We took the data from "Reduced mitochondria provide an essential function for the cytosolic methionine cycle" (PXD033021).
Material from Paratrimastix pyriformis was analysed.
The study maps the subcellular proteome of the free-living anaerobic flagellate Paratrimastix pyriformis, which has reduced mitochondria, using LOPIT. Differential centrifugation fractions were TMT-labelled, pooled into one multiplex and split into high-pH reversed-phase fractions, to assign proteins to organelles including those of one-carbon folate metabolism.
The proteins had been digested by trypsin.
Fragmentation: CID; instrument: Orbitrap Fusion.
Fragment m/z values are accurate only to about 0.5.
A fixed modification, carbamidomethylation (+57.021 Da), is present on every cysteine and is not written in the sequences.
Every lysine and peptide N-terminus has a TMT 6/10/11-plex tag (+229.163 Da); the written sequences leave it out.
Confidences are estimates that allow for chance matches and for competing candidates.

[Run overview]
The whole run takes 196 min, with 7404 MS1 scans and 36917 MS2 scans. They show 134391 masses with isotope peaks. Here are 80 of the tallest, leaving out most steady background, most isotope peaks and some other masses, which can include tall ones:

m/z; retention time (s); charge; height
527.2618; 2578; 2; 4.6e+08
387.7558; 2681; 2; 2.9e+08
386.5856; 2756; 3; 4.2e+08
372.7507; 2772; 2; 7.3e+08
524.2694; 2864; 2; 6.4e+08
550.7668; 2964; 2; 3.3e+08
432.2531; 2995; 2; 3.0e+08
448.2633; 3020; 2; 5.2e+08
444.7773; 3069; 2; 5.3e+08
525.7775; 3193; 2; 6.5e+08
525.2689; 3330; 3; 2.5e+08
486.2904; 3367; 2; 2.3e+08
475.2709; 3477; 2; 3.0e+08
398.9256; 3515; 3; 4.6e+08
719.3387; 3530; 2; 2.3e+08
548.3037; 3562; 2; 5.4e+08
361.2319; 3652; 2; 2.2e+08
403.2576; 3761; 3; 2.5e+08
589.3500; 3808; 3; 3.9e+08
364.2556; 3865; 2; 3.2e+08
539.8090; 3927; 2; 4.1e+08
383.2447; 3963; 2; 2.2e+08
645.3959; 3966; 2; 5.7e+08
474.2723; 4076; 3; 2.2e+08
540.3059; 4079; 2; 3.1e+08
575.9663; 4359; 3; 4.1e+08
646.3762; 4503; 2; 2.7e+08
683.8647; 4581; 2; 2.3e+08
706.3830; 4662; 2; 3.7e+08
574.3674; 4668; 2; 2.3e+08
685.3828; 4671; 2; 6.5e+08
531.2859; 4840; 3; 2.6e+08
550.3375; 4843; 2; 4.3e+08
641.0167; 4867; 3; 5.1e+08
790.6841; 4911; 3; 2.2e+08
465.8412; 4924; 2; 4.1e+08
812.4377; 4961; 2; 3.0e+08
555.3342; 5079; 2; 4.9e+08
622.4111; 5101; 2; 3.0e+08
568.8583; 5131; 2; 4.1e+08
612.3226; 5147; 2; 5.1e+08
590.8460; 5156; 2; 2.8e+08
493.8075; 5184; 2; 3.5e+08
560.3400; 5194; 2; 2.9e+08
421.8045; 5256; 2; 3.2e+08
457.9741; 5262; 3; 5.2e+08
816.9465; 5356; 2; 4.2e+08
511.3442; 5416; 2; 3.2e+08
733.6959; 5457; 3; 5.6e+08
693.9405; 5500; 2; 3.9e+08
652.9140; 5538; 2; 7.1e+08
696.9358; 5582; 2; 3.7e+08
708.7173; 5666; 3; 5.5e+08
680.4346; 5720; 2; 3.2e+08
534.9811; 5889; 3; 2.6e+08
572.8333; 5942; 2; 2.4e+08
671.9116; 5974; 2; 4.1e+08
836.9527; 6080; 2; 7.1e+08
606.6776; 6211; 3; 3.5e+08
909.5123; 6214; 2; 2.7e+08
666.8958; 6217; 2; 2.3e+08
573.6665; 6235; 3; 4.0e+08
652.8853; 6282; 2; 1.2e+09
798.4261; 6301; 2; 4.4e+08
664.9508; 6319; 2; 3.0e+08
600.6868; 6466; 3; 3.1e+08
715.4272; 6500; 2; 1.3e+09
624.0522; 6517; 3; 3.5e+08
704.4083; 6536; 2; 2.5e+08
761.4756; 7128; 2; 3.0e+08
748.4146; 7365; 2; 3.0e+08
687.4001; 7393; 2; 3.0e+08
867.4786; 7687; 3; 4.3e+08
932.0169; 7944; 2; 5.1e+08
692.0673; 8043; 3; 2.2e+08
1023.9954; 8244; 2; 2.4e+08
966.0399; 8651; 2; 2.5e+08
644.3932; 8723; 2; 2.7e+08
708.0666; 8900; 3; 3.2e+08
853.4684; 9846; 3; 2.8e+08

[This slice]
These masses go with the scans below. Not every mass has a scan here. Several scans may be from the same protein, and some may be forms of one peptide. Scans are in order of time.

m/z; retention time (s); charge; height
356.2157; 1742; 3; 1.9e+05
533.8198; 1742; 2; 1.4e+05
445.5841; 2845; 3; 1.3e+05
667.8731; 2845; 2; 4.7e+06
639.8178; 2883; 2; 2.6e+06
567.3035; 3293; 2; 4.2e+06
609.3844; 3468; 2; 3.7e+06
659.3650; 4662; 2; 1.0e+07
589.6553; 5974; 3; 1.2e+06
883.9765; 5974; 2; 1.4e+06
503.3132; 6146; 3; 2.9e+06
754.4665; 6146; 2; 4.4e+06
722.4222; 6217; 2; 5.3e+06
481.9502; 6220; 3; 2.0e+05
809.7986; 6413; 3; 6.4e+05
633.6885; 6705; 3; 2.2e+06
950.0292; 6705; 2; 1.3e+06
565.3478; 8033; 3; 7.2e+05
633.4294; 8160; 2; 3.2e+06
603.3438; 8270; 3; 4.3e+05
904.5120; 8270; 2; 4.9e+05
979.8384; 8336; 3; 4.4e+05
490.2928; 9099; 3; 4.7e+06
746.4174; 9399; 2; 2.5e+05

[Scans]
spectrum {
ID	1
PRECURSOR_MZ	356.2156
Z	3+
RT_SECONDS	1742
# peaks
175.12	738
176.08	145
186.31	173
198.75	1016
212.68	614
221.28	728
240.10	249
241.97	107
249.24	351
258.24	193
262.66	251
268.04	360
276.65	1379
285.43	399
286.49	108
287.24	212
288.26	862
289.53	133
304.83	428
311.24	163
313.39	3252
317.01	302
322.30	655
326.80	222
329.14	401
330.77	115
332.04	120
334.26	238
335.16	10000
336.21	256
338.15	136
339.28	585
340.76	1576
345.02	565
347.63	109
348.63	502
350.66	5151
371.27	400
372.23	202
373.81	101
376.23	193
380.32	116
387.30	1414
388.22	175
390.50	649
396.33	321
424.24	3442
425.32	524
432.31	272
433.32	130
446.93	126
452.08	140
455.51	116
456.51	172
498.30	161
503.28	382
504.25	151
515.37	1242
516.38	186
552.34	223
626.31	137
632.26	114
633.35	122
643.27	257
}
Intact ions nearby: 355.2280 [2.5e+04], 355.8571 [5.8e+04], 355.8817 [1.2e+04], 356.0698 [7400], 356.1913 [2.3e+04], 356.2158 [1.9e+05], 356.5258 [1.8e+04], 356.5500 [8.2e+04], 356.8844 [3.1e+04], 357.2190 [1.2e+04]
Putative peptide: GHQQVLR - 98%
From: RhoGEF domain (PAPYR_6273, A0ABQ8UHZ3)
Fragment matches: y1 = 175.12, b3^2 = 276.65, b1 = 287.24, y2 = 288.26, y5^2 = 322.30, b4^2 = 340.76, y3 = 387.30, y3 M+1 = 388.22, a2 = 396.33, b2 = 424.24, b2 M+1 = 425.32, y4 = 515.37, y4 M+1 = 516.38, b3 = 552.34

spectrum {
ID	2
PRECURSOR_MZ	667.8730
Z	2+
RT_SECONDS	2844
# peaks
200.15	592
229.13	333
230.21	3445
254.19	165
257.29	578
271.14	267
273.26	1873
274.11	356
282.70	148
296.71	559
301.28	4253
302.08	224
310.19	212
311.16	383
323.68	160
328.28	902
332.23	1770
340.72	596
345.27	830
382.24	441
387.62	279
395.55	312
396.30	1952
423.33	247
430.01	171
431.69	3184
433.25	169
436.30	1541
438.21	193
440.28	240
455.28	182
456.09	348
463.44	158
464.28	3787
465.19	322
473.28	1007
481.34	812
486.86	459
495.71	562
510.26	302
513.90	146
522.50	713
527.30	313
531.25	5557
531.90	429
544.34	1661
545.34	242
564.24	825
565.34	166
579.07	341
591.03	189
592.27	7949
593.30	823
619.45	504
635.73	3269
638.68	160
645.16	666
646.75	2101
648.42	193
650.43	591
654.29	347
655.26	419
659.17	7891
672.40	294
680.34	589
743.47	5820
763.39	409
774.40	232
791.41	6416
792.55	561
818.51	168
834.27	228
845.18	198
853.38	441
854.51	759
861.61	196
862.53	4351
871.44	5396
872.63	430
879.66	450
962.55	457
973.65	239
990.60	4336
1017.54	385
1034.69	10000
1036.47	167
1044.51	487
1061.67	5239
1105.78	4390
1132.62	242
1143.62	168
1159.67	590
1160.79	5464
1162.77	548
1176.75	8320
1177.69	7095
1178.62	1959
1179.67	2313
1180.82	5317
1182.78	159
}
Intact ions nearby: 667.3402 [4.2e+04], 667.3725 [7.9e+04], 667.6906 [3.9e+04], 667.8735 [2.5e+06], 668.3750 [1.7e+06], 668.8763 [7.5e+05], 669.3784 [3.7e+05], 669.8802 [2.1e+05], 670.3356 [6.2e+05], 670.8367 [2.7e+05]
Putative peptide: AYQAQAQAVR - 99%
From: Vacuolar protein sorting protein vps66 (PAPYR_4322, A0ABQ8UMA7)
Fragment matches: y2-NH3 = 257.29, a1 = 273.26, b1 = 301.28, y3-NH3 = 328.28, y3 = 345.27, a2 = 436.30, b2 = 464.28, b2 M+1 = 465.19, y4 = 473.28, y5-NH3 = 527.30, y5 = 544.34, y5 M+1 = 545.34, a3 = 564.24, b3 = 592.27, b3 M+1 = 593.30, precursor-H2O^2 = 659.17, y6 = 672.40, y7 = 743.47, b5-NH3 = 774.40, b5 = 791.41, b5 M+1 = 792.55, y8-NH3 = 854.51, b6 = 862.53, y8 = 871.44, y8 M+1 = 872.63, a7 = 962.55, b7-NH3 = 973.65, b7 = 990.60, y9-NH3 = 1017.54, y9 = 1034.69, b8-NH3 = 1044.51, b8 = 1061.67, b9 = 1160.79

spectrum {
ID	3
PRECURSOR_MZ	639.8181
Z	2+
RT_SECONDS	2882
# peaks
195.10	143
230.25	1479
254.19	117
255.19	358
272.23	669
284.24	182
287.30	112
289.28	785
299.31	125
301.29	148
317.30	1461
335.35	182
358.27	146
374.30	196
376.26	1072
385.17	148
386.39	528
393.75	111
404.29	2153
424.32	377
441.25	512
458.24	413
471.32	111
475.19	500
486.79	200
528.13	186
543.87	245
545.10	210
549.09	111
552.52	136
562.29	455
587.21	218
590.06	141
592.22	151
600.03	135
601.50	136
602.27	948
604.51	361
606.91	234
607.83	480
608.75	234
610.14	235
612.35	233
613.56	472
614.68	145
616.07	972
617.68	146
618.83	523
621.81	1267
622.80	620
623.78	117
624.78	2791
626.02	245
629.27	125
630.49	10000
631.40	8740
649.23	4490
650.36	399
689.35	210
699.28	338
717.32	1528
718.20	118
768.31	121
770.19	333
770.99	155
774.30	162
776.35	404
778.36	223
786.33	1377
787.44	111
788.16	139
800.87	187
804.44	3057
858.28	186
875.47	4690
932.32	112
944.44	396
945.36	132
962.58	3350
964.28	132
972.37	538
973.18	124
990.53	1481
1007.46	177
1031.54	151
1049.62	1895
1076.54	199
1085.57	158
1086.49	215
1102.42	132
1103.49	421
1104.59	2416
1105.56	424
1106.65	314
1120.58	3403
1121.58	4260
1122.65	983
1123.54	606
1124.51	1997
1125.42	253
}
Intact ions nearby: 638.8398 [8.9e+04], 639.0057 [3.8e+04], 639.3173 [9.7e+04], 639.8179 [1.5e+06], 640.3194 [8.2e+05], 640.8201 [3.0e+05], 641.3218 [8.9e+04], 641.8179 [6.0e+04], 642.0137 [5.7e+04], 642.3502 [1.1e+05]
Putative peptide: SSPESSWNR - 99%
From: Vacuolar protein sorting protein vps66 (PAPYR_4322, A0ABQ8UMA7)
Fragment matches: y2-NH3 = 272.23, b1 = 317.30, a2 = 376.26, b2-H2O = 386.39, b2 = 404.29, y3-NH3 = 458.24, y3 = 475.19, y4 = 562.29, b4-H2O = 612.35, b4 = 630.49, y5 = 649.23, y5 M+1 = 650.36, b5 = 717.32, b5 M+1 = 718.20, y6 = 778.36, b6-H2O = 786.33, b6-H2O M+1 = 787.44, b6 = 804.44, y7 = 875.47, y8-H2O = 944.44, y8-H2O M+1 = 945.36, y8 = 962.58, b7 = 990.53, b8-H2O = 1086.49, b8 = 1104.59, b8 M+1 = 1105.56

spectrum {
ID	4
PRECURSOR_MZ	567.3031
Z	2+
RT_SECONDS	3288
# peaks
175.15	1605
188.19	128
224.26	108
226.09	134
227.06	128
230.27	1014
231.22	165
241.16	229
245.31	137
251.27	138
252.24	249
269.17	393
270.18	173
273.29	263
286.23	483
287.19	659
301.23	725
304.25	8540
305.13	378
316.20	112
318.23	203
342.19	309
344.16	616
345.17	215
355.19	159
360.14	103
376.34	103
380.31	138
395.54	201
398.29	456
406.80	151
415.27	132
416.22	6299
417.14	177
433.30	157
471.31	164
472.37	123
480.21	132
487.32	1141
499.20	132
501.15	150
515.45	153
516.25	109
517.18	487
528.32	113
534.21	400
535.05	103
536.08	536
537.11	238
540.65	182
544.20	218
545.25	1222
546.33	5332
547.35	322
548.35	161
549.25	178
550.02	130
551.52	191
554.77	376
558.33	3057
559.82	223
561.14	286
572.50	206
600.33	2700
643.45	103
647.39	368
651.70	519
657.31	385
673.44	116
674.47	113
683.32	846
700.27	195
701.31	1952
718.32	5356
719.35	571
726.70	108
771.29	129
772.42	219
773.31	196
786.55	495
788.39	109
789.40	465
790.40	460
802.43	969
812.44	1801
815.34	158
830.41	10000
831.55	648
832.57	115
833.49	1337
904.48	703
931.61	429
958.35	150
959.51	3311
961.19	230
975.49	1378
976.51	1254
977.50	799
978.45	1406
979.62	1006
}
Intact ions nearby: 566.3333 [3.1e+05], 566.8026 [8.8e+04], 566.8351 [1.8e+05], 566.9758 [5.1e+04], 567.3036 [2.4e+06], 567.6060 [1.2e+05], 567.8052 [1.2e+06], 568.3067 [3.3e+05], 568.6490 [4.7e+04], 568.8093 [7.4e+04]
Putative peptide: ADALTEER - 99%
From: RhoGEF domain (PAPYR_6273, A0ABQ8UHZ3)
Fragment matches: y1 = 175.15, a1 = 273.29, y2-H2O = 286.23, y2-NH3 = 287.19, b1 = 301.23, y2 = 304.25, b2-H2O = 398.29, b2 = 416.22, b2 M+1 = 417.14, b3 = 487.32, y4-NH3 = 517.18, y4 = 534.21, y4 M+1 = 535.05, precursor-H2O^2 = 558.33, b4 = 600.33, y5 = 647.39, b5-H2O = 683.32, b5 or y6-NH3 = 701.31, y6 = 718.32, y6 M+1 = 719.35, a6 = 802.43, b6-H2O = 812.44, b6 = 830.41, b6 M+1 = 831.55, y7 = 833.49, b7 = 959.51

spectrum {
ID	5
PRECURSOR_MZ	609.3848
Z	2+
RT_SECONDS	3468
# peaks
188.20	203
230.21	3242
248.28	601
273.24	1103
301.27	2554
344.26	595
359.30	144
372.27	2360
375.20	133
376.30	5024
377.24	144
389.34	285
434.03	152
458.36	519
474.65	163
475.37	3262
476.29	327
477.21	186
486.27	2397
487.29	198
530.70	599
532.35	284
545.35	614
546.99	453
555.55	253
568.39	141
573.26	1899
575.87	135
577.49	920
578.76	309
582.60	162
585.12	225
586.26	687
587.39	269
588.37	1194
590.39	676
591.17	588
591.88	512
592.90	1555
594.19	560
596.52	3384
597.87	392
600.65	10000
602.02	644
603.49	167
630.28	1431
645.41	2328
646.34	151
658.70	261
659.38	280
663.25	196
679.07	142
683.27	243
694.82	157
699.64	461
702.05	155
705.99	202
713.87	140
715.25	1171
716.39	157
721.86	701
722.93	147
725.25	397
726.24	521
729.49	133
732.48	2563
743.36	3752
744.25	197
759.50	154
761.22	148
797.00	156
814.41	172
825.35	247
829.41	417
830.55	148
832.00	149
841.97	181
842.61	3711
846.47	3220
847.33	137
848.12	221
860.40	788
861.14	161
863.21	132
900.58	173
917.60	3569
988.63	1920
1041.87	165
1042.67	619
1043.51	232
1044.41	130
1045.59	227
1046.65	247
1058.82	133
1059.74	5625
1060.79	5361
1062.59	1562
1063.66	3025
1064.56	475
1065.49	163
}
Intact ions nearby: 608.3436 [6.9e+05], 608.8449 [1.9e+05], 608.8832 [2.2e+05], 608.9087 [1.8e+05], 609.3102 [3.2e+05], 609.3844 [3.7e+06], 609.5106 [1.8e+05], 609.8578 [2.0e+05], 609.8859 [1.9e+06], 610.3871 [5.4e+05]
Putative peptide: AANSGIVK - 99%
From: Post-GPI attachment to proteins factor 3 (PAPYR_3011, A0ABQ8UNK8)
Fragment matches: a1 = 273.24, b1 = 301.27, a2 = 344.26, b2 = 372.27, y1 = 376.30, y1 M+1 = 377.24, y2 = 475.37, y2 M+1 = 476.29, b3 = 486.27, b3 M+1 = 487.29, a4 = 545.35, b4 = 573.26, y3 = 588.37, precursor-H2O^2 = 600.65, b5 = 630.28, y4 = 645.41, y4 M+1 = 646.34, y5 = 732.48, b6 = 743.36, b6 M+1 = 744.25, y6-NH3 = 829.41, y6-NH3 M+1 = 830.55, b7 = 842.61, y6 = 846.47, y6 M+1 = 847.33, y7 = 917.60

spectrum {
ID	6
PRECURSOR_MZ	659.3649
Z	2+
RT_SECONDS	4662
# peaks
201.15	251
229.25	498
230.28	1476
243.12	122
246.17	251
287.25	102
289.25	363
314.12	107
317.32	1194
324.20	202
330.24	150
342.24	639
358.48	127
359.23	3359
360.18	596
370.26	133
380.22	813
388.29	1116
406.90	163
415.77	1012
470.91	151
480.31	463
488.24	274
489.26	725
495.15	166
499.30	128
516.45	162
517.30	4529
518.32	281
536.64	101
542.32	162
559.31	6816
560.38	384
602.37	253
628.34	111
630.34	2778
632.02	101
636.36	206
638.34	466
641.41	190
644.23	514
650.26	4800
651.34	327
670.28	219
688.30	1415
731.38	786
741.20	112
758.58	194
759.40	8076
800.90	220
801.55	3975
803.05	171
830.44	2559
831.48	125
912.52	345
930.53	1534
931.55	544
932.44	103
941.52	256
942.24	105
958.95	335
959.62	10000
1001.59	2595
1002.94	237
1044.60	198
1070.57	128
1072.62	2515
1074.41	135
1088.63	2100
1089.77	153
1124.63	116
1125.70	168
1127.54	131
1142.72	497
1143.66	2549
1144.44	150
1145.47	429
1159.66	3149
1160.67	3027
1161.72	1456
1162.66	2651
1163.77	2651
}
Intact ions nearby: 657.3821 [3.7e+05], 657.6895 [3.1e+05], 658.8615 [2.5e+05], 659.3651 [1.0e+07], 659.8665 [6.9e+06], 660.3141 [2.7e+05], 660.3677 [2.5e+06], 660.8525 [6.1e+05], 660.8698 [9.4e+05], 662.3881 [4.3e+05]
Putative peptide: SAELEAEIAR - 99%
From: RhoGEF domain (PAPYR_6273, A0ABQ8UHZ3)
Fragment matches: y2-NH3 = 229.25, y2 = 246.17, a1 = 289.25, b1 = 317.32, y3-NH3 = 342.24, y3 = 359.23, y3 M+1 = 360.18, b2 = 388.29, y4 = 488.24, a3 = 489.26, b3 = 517.30, b3 M+1 = 518.32, y5 = 559.31, y5 M+1 = 560.38, a4 = 602.37, b4 = 630.34, precursor-H2O^2 = 650.26, y6 = 688.30, a5 = 731.38, b5 = 759.40, y7 = 801.55, b6 = 830.44, b6 M+1 = 831.48, y8-H2O = 912.52, y8 = 930.53, b7-H2O = 941.52, b7 = 959.62, y9 = 1001.59, b8 = 1072.62, b9 = 1143.66

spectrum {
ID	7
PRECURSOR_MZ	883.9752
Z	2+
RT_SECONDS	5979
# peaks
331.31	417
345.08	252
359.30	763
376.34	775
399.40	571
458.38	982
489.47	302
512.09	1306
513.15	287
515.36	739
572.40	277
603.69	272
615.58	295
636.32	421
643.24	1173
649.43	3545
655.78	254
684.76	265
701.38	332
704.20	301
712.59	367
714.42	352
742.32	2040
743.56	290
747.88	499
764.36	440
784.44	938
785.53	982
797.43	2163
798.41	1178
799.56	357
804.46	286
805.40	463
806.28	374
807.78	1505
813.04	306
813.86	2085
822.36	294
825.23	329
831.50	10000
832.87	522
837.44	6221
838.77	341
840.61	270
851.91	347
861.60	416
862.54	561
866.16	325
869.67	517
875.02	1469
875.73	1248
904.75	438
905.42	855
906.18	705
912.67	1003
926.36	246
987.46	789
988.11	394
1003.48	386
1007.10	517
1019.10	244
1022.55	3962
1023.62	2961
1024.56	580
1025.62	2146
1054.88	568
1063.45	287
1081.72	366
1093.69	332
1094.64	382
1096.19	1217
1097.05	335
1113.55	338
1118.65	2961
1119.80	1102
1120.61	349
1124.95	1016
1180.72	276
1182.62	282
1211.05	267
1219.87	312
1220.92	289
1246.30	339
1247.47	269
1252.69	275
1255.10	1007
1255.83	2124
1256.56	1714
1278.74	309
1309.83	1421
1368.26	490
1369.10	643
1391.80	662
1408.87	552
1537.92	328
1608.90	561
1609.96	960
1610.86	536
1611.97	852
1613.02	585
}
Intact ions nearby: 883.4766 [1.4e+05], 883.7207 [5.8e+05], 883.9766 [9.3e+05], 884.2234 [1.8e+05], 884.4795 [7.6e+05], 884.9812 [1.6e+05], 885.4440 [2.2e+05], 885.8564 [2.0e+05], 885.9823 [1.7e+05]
Putative peptide: EVGQVFNDCIK - 90%
From: RhoGEF domain (PAPYR_6273, A0ABQ8UHZ3)
Fragment matches: a1 = 331.31, y1 = 376.34, b2 = 458.38, y2 = 489.47, b3 = 515.36, a4 = 615.58, b4 = 643.24, y3 = 649.43, b5 = 742.32, y4 = 764.36, precursor-H2O^2 = 875.02, b7 = 1003.48, y6 = 1025.62, b8 = 1118.65, b8 M+1 = 1119.80, y7 = 1124.95, y8 = 1252.69, b9 = 1278.74, y9 = 1309.83, y10 = 1408.87

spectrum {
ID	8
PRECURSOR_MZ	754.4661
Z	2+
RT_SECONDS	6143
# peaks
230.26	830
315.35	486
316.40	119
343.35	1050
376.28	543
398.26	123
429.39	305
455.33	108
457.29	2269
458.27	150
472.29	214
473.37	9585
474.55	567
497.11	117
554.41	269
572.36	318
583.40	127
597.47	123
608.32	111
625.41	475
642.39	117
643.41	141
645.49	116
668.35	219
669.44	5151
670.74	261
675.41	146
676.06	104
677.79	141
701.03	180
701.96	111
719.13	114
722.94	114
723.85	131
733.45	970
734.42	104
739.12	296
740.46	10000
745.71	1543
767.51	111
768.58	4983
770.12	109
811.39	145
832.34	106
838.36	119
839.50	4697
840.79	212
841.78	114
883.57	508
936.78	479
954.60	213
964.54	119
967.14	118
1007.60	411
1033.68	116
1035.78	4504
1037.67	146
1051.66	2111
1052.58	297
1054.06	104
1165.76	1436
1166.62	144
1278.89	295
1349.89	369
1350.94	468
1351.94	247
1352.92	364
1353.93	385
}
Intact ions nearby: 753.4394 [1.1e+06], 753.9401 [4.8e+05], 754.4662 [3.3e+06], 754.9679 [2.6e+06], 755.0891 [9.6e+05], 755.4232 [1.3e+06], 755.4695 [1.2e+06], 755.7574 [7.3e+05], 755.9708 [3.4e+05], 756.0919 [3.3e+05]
Putative peptide: INPADVPVPK - 99%
From: RhoGEF domain (PAPYR_6273, A0ABQ8UHZ3)
Fragment matches: a1 = 315.35, b1 = 343.35, y1 = 376.28, a2 = 429.39, b2 = 457.29, b2 M+1 = 458.27, y2 = 473.37, y2 M+1 = 474.55, y3 = 572.36, b4 = 625.41, y4 = 669.44, b5 = 740.46, precursor-H2O^2 = 745.71, y5 = 768.58, b6 = 839.50, y6 = 883.57, y7 = 954.60, a8 = 1007.60, b8 = 1035.78, y8 = 1051.66, y8 M+1 = 1052.58, y9 = 1165.76, y9 M+1 = 1166.62

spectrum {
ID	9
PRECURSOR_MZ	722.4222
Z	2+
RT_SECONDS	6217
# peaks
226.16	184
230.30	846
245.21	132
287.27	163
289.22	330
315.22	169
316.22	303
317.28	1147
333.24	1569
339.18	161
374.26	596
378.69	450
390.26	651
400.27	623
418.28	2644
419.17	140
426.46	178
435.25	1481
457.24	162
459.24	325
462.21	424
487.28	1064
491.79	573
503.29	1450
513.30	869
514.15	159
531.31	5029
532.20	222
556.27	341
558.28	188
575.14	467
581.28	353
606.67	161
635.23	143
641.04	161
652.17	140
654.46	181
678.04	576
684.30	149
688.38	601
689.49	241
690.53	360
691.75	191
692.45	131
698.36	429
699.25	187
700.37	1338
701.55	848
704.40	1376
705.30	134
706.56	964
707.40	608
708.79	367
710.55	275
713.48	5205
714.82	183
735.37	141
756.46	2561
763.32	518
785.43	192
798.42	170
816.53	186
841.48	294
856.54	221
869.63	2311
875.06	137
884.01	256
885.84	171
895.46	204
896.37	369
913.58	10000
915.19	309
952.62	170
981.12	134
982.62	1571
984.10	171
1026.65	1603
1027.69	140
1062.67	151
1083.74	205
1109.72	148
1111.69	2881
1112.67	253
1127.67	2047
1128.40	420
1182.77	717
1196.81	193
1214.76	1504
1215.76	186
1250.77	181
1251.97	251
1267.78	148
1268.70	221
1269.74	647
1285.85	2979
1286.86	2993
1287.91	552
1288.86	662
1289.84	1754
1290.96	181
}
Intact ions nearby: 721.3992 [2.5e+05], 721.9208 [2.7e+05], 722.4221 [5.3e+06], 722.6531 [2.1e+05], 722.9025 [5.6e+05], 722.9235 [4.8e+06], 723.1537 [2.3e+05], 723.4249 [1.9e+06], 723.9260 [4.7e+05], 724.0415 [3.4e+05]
Putative peptide: STLPQLLEASR - 99%
From: Vacuolar protein sorting protein vps66 (PAPYR_4322, A0ABQ8UMA7)
Fragment matches: a1 = 289.22, y3-NH3 = 316.22, b1 = 317.28, y3 = 333.24, a2 = 390.26, b2-H2O = 400.27, b2 = 418.28, b2 M+1 = 419.17, y4 = 462.21, a3 = 503.29, b3-H2O = 513.30, b3-H2O M+1 = 514.15, b3 = 531.31, b3 M+1 = 532.20, y6 = 688.38, y6 M+1 = 689.49, precursor-H2O^2 = 713.48, b5 = 756.46, b6 = 869.63, y8-H2O = 895.46, y8 = 913.58, b7 = 982.62, y9 = 1026.65, y9 M+1 = 1027.69, a8 = 1083.74, b8 = 1111.69, b8 M+1 = 1112.67, y10 = 1127.67, b9 = 1182.77, b10 = 1269.74

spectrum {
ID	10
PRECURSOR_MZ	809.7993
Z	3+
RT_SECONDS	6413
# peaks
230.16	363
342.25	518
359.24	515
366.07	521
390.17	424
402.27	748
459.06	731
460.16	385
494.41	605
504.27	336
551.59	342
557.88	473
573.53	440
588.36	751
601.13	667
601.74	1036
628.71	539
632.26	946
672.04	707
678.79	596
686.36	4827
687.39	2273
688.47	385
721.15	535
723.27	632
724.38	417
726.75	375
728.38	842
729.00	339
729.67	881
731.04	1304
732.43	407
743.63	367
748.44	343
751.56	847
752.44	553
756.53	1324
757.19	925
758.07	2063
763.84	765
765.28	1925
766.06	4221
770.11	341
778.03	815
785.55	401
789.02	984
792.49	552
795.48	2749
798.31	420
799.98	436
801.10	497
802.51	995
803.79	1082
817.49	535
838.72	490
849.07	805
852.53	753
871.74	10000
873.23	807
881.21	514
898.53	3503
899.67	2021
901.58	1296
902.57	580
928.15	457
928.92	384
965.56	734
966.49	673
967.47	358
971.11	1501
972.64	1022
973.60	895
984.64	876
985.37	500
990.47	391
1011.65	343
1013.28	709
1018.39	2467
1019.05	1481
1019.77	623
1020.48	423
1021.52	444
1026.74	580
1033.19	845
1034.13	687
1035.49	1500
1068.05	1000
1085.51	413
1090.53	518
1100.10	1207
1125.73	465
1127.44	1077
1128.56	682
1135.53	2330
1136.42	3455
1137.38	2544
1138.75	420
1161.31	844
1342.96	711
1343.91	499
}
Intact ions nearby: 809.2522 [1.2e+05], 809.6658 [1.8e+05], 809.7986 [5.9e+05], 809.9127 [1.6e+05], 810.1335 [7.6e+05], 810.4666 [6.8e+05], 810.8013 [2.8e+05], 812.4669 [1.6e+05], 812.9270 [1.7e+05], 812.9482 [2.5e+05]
Putative peptide: CNQVAVALSKPDLLTPSR - 99%
From: RhoGEF domain (PAPYR_6273, A0ABQ8UHZ3)
Fragment matches: y3-NH3 = 342.25, y3 = 359.24, b1 = 390.17, b2 = 504.27, b3 = 632.26, y10^2 = 672.04, y6 = 686.36, y6 M+1 = 687.39, y11^2 = 728.38, b10-H2O^2 = 756.53, b10^2 = 765.28, b5 = 802.51, precursor-H2O^3 = 803.79, y14^2 = 849.07, b12^2 = 871.74, y8 = 898.53, y8 M+1 = 899.67, b6 = 901.58, b6 M+1 = 902.57, b13^2 = 928.15, b7 = 972.64, b14^2 = 984.64, y17^2 = 1019.77, b15^2 = 1035.49, b8 = 1085.51, b17^2 = 1127.44, y10 = 1342.96, y10 M+1 = 1343.91

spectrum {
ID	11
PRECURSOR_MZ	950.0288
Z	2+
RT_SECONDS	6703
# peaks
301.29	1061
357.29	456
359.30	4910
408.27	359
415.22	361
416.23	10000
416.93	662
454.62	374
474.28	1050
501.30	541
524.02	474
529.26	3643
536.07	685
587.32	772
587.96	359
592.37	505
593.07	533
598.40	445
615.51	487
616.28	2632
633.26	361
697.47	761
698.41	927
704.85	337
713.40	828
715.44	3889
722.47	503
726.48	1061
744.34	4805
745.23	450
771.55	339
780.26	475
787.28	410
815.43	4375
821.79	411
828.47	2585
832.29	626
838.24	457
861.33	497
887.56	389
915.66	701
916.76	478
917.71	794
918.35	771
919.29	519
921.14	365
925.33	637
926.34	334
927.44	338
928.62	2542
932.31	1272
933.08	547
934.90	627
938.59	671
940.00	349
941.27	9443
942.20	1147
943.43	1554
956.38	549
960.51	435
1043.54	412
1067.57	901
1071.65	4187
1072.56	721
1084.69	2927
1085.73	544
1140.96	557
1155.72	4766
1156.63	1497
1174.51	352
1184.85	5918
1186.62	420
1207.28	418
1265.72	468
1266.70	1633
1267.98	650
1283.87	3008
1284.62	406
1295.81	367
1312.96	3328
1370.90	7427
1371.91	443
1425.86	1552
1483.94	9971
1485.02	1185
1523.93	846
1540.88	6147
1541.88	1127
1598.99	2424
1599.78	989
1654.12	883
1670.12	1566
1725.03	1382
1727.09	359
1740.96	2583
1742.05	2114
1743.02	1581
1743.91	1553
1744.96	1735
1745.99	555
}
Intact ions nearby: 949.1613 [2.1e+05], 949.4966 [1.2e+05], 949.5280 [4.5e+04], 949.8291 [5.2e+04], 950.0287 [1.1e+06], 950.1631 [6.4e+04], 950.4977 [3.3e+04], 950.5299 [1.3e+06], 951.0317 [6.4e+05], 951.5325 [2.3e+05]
Putative peptide: ADLSQAQQIQLDLAR - 99%
From: RhoGEF domain (PAPYR_6273, A0ABQ8UHZ3)
Fragment matches: b1 = 301.29, y3 = 359.30, b2 = 416.23, y4 = 474.28, a3 = 501.30, b3 = 529.26, y5 = 587.32, b4-H2O = 598.40, b4 = 616.28, y6-H2O = 697.47, y6-NH3 = 698.41, y6 = 715.44, b5-H2O = 726.48, b5 = 744.34, b5 M+1 = 745.23, b6 = 815.43, y7 = 828.47, a7 = 915.66, y8-H2O = 938.59, precursor-H2O^2 = 941.27, b7 = 943.43, y9-NH3 = 1067.57, b8 = 1071.65, b8 M+1 = 1072.56, y9 = 1084.69, y9 M+1 = 1085.73, y10 = 1155.72, y10 M+1 = 1156.63, b9 = 1184.85, y11-H2O = 1265.72, y11-NH3 = 1266.70, y11 = 1283.87, b10-NH3 = 1295.81, b10 = 1312.96, y12 = 1370.90, y12 M+1 = 1371.91, b11 = 1425.86, y13 = 1483.94, y13 M+1 = 1485.02, b12-NH3 = 1523.93, b12 = 1540.88, b12 M+1 = 1541.88, y14 = 1598.99, b13 = 1654.12, b14 = 1725.03

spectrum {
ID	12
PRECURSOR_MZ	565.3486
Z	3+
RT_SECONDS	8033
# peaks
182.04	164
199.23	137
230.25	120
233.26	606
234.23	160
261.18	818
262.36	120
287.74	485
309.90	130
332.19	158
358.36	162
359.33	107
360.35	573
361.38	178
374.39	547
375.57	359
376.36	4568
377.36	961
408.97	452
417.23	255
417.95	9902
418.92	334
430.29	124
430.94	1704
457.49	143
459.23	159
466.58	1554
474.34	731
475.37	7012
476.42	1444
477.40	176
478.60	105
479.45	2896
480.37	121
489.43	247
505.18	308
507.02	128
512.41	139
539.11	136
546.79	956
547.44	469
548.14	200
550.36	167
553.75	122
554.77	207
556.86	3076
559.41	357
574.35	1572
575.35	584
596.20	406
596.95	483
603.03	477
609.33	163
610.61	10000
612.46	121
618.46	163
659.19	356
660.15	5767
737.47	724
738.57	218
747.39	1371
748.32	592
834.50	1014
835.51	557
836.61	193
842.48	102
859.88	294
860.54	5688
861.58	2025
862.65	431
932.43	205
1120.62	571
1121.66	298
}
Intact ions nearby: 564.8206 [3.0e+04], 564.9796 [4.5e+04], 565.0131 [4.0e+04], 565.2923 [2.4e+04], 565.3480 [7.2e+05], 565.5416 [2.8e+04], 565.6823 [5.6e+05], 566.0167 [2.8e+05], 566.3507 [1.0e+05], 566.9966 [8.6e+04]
Putative peptide: QFIELPYVVK - 99%
From: N(6)-L-threonylcarbamoyladenine synthase (PAPYR_706, A0ABQ8UVU7)
Fragment matches: y3^2 = 287.74, y1 = 376.36, y1 M+1 = 377.36, y5^2 = 417.95, b5^2 = 430.94, y6^2 = 474.34, y2 = 475.37, y2 M+1 = 476.42, b6^2 = 479.45, b2 = 505.18, y3 = 574.35, y3 M+1 = 575.35, b8^2 = 610.61, b9^2 = 660.15, y4 = 737.47, y4 M+1 = 738.57, b4 = 747.39, b4 M+1 = 748.32, y5 = 834.50, y5 M+1 = 835.51, b5 = 860.54, b5 M+1 = 861.58, b7 = 1120.62, b7 M+1 = 1121.66

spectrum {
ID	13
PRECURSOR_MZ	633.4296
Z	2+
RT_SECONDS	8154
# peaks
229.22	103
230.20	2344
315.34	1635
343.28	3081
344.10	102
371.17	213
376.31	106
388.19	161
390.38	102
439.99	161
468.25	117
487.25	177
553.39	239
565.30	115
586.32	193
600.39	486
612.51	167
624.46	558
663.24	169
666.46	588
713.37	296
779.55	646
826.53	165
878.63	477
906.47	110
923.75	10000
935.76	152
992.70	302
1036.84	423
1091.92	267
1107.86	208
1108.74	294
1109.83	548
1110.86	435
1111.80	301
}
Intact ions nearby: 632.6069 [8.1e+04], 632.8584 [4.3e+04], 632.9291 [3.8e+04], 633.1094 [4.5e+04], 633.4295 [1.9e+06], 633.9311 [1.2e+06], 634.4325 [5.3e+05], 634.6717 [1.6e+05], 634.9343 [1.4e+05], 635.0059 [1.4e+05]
Putative peptide: LPLILVGGVR - 99%
From: NADH:flavin oxidoreductase (PAPYR_9173, A0ABQ8UEL7)
Fragment matches: a1 = 315.34, b1 = 343.28, y4-NH3 = 371.17, y4 = 388.19, b3 = 553.39, y6 = 600.39, precursor-H2O^2 = 624.46, b4 = 666.46, y7 = 713.37, b5 = 779.55, b6 = 878.63, y9 = 923.75, b8 = 992.70, b9 = 1091.92

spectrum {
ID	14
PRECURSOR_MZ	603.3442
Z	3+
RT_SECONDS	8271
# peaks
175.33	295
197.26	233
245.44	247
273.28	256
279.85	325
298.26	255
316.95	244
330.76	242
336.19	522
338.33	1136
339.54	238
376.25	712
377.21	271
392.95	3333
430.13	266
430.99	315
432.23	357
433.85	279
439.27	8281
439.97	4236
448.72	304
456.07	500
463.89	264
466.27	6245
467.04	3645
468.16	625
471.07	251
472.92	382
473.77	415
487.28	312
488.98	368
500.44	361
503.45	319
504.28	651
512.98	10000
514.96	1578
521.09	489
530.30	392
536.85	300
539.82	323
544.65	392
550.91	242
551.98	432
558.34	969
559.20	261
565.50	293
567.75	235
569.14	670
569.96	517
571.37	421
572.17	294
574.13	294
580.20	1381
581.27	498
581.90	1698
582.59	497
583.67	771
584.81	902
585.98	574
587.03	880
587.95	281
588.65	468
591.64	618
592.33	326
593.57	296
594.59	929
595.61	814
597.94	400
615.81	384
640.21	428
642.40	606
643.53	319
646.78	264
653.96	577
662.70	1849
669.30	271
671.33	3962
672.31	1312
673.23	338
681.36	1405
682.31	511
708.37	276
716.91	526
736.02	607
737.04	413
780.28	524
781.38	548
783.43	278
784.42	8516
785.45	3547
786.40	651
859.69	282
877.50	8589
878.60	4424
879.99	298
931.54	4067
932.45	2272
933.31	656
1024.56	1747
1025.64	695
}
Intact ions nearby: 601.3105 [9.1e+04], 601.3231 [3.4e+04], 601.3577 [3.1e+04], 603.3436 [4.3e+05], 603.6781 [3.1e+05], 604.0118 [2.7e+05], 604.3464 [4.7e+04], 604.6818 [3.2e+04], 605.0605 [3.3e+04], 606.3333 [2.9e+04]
Putative peptide: QEALIFPVTLEYR - 99%
From: Vacuolar protein sorting protein vps66 (PAPYR_4322, A0ABQ8UMA7)
Fragment matches: y2 = 338.33, b5^2 = 392.95, y7^2 = 439.27, b6^2 = 466.27, b2 = 487.28, y8^2 = 512.98, b7^2 = 514.96, a3 = 530.30, b3 = 558.34, b3 M+1 = 559.20, y4 = 580.20, y4 M+1 = 581.27, b4 or b10^2 = 671.33, y5 = 681.36, y5 M+1 = 682.31, b5 = 784.42, b5 M+1 = 785.45, y7 = 877.50, y7 M+1 = 878.60, b6 = 931.54, b6 M+1 = 932.45, y8 = 1024.56, y8 M+1 = 1025.64

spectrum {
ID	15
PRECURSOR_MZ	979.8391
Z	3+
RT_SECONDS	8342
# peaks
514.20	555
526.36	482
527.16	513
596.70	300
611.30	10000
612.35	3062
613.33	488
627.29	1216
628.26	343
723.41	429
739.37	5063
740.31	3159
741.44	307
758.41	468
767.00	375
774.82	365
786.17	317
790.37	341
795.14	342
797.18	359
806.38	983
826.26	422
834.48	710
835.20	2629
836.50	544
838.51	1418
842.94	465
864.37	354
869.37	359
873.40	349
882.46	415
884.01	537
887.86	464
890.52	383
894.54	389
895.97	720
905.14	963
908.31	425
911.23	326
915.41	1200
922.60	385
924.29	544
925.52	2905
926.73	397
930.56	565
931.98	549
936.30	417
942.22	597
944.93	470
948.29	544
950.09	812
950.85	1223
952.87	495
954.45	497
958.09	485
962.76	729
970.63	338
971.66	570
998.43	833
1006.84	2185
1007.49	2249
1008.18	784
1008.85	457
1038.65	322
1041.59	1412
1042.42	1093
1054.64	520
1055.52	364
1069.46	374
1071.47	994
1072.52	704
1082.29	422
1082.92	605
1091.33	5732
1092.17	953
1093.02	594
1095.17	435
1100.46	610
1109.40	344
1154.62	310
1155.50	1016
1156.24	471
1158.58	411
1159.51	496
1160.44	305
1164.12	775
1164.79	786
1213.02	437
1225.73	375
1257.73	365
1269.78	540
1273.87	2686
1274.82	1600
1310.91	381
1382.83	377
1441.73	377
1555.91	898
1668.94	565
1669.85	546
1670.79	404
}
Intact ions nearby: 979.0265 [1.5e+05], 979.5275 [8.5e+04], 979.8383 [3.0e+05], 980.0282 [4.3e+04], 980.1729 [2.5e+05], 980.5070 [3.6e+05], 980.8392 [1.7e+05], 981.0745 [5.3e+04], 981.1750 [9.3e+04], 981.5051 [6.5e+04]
Putative peptide: AGPATPAEFSDPANLCALSVQPPELR - 99%
From: Post-GPI attachment to proteins factor 3 (PAPYR_3011, A0ABQ8UNK8)
Fragment matches: y4 = 514.20, b4 = 526.36, y5 = 611.30, y5 M+1 = 612.35, b5 = 627.29, b5 M+1 = 628.26, y6 = 739.37, y6 M+1 = 740.31, b15^2 = 835.20, y7 = 838.51, y16^2 = 890.52, b16^2 = 915.41, y8 = 925.52, b17^2 = 950.85, b18^2 = 1006.84, y9 = 1038.65, b19-H2O^2 = 1041.59, b9 = 1071.47, b9 M+1 = 1072.52, b20-H2O^2 = 1091.33, b10 = 1158.58, y11 = 1269.78, b13 = 1441.73, b14 = 1555.91, b15 = 1668.94, b15 M+1 = 1669.85

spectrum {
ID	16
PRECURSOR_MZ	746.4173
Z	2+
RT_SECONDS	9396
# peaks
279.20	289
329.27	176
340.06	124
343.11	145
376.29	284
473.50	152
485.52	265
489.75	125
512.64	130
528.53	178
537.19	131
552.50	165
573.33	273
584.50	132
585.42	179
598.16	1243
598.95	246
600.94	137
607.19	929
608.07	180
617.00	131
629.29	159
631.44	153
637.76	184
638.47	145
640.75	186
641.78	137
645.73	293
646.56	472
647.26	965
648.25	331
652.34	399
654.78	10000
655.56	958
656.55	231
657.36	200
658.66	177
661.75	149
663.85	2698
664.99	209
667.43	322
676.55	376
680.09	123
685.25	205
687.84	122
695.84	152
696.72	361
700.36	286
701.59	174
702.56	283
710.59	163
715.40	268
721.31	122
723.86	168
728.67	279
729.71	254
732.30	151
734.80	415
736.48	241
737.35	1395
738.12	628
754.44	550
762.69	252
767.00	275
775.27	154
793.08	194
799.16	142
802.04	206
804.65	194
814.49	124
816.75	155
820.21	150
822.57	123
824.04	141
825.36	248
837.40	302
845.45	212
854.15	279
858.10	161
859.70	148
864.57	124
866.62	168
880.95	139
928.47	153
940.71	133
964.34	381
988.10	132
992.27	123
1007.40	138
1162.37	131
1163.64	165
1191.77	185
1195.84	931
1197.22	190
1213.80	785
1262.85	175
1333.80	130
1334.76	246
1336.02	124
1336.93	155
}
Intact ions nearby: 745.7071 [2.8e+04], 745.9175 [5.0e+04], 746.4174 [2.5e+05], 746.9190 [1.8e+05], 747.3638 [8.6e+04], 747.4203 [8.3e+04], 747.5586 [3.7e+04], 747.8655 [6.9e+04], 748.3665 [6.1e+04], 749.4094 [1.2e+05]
Putative peptide: VGVGIVADDGTIF - 99%
From: N(6)-L-threonylcarbamoyladenine synthase (PAPYR_706, A0ABQ8UVU7)
Fragment matches: y2 = 279.20, b3 = 485.52, y6 = 667.43, b6-H2O = 736.48, precursor-H2O^2 = 737.35, b6 = 754.44, y8 = 837.40, b11-H2O = 1195.84, b11 = 1213.80

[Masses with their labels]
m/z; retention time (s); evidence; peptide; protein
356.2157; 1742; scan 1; GHQQVLR; RhoGEF domain (A0ABQ8UHZ3)
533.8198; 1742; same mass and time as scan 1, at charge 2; GHQQVLR; RhoGEF domain (A0ABQ8UHZ3)
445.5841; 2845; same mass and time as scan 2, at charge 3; AYQAQAQAVR; Vacuolar protein sorting protein vps66 (A0ABQ8UMA7)
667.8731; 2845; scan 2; AYQAQAQAVR; Vacuolar protein sorting protein vps66 (A0ABQ8UMA7)
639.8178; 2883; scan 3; SSPESSWNR; Vacuolar protein sorting protein vps66 (A0ABQ8UMA7)
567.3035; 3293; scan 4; ADALTEER; RhoGEF domain (A0ABQ8UHZ3)
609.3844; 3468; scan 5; AANSGIVK; Post-GPI attachment to proteins factor 3 (A0ABQ8UNK8)
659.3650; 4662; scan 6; SAELEAEIAR; RhoGEF domain (A0ABQ8UHZ3)
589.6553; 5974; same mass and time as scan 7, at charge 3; EVGQVFNDCIK; RhoGEF domain (A0ABQ8UHZ3)
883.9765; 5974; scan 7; EVGQVFNDCIK; RhoGEF domain (A0ABQ8UHZ3)
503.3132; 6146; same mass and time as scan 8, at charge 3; INPADVPVPK; RhoGEF domain (A0ABQ8UHZ3)
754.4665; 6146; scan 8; INPADVPVPK; RhoGEF domain (A0ABQ8UHZ3)
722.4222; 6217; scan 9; STLPQLLEASR; Vacuolar protein sorting protein vps66 (A0ABQ8UMA7)
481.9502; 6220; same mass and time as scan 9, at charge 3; STLPQLLEASR; Vacuolar protein sorting protein vps66 (A0ABQ8UMA7)
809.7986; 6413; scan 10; CNQVAVALSKPDLLTPSR; RhoGEF domain (A0ABQ8UHZ3)
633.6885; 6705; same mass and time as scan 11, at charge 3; ADLSQAQQIQLDLAR; RhoGEF domain (A0ABQ8UHZ3)
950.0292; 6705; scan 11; ADLSQAQQIQLDLAR; RhoGEF domain (A0ABQ8UHZ3)
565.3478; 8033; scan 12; QFIELPYVVK; N(6)-L-threonylcarbamoyladenine synthase (A0ABQ8UVU7)
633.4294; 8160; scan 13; LPLILVGGVR; NADH:flavin oxidoreductase (A0ABQ8UEL7)
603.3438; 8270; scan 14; QEALIFPVTLEYR; Vacuolar protein sorting protein vps66 (A0ABQ8UMA7)
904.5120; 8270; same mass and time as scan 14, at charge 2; QEALIFPVTLEYR; Vacuolar protein sorting protein vps66 (A0ABQ8UMA7)
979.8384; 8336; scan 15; AGPATPAEFSDPANLCALSVQPPELR; Post-GPI attachment to proteins factor 3 (A0ABQ8UNK8)
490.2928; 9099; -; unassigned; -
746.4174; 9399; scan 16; VGVGIVADDGTIF; N(6)-L-threonylcarbamoyladenine synthase (A0ABQ8UVU7)

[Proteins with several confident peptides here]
- Scans 1, 4, 6, 7, 8, 10 and 11: 7 peptides of RhoGEF domain (PAPYR_6273, A0ABQ8UHZ3). These scans cover residues 56-70, 202-209, 226-235, 388-397, 576-586, 594-611 and 698-704 of its 758 residues.
- Scans 2, 3, 9 and 14: 4 peptides of Vacuolar protein sorting protein vps66 (PAPYR_4322, A0ABQ8UMA7). These scans cover residues 93-101, 163-173, 243-255 and 390-399 of its 411 residues.
- Scans 5 and 15: 2 peptides of Post-GPI attachment to proteins factor 3 (PAPYR_3011, A0ABQ8UNK8). These scans cover residues 14-21 and 179-204 of its 275 residues.
- Scans 12 and 16: 2 peptides of N(6)-L-threonylcarbamoyladenine synthase (PAPYR_706, A0ABQ8UVU7). These scans cover residues 35-47 and 211-220 of its 365 residues.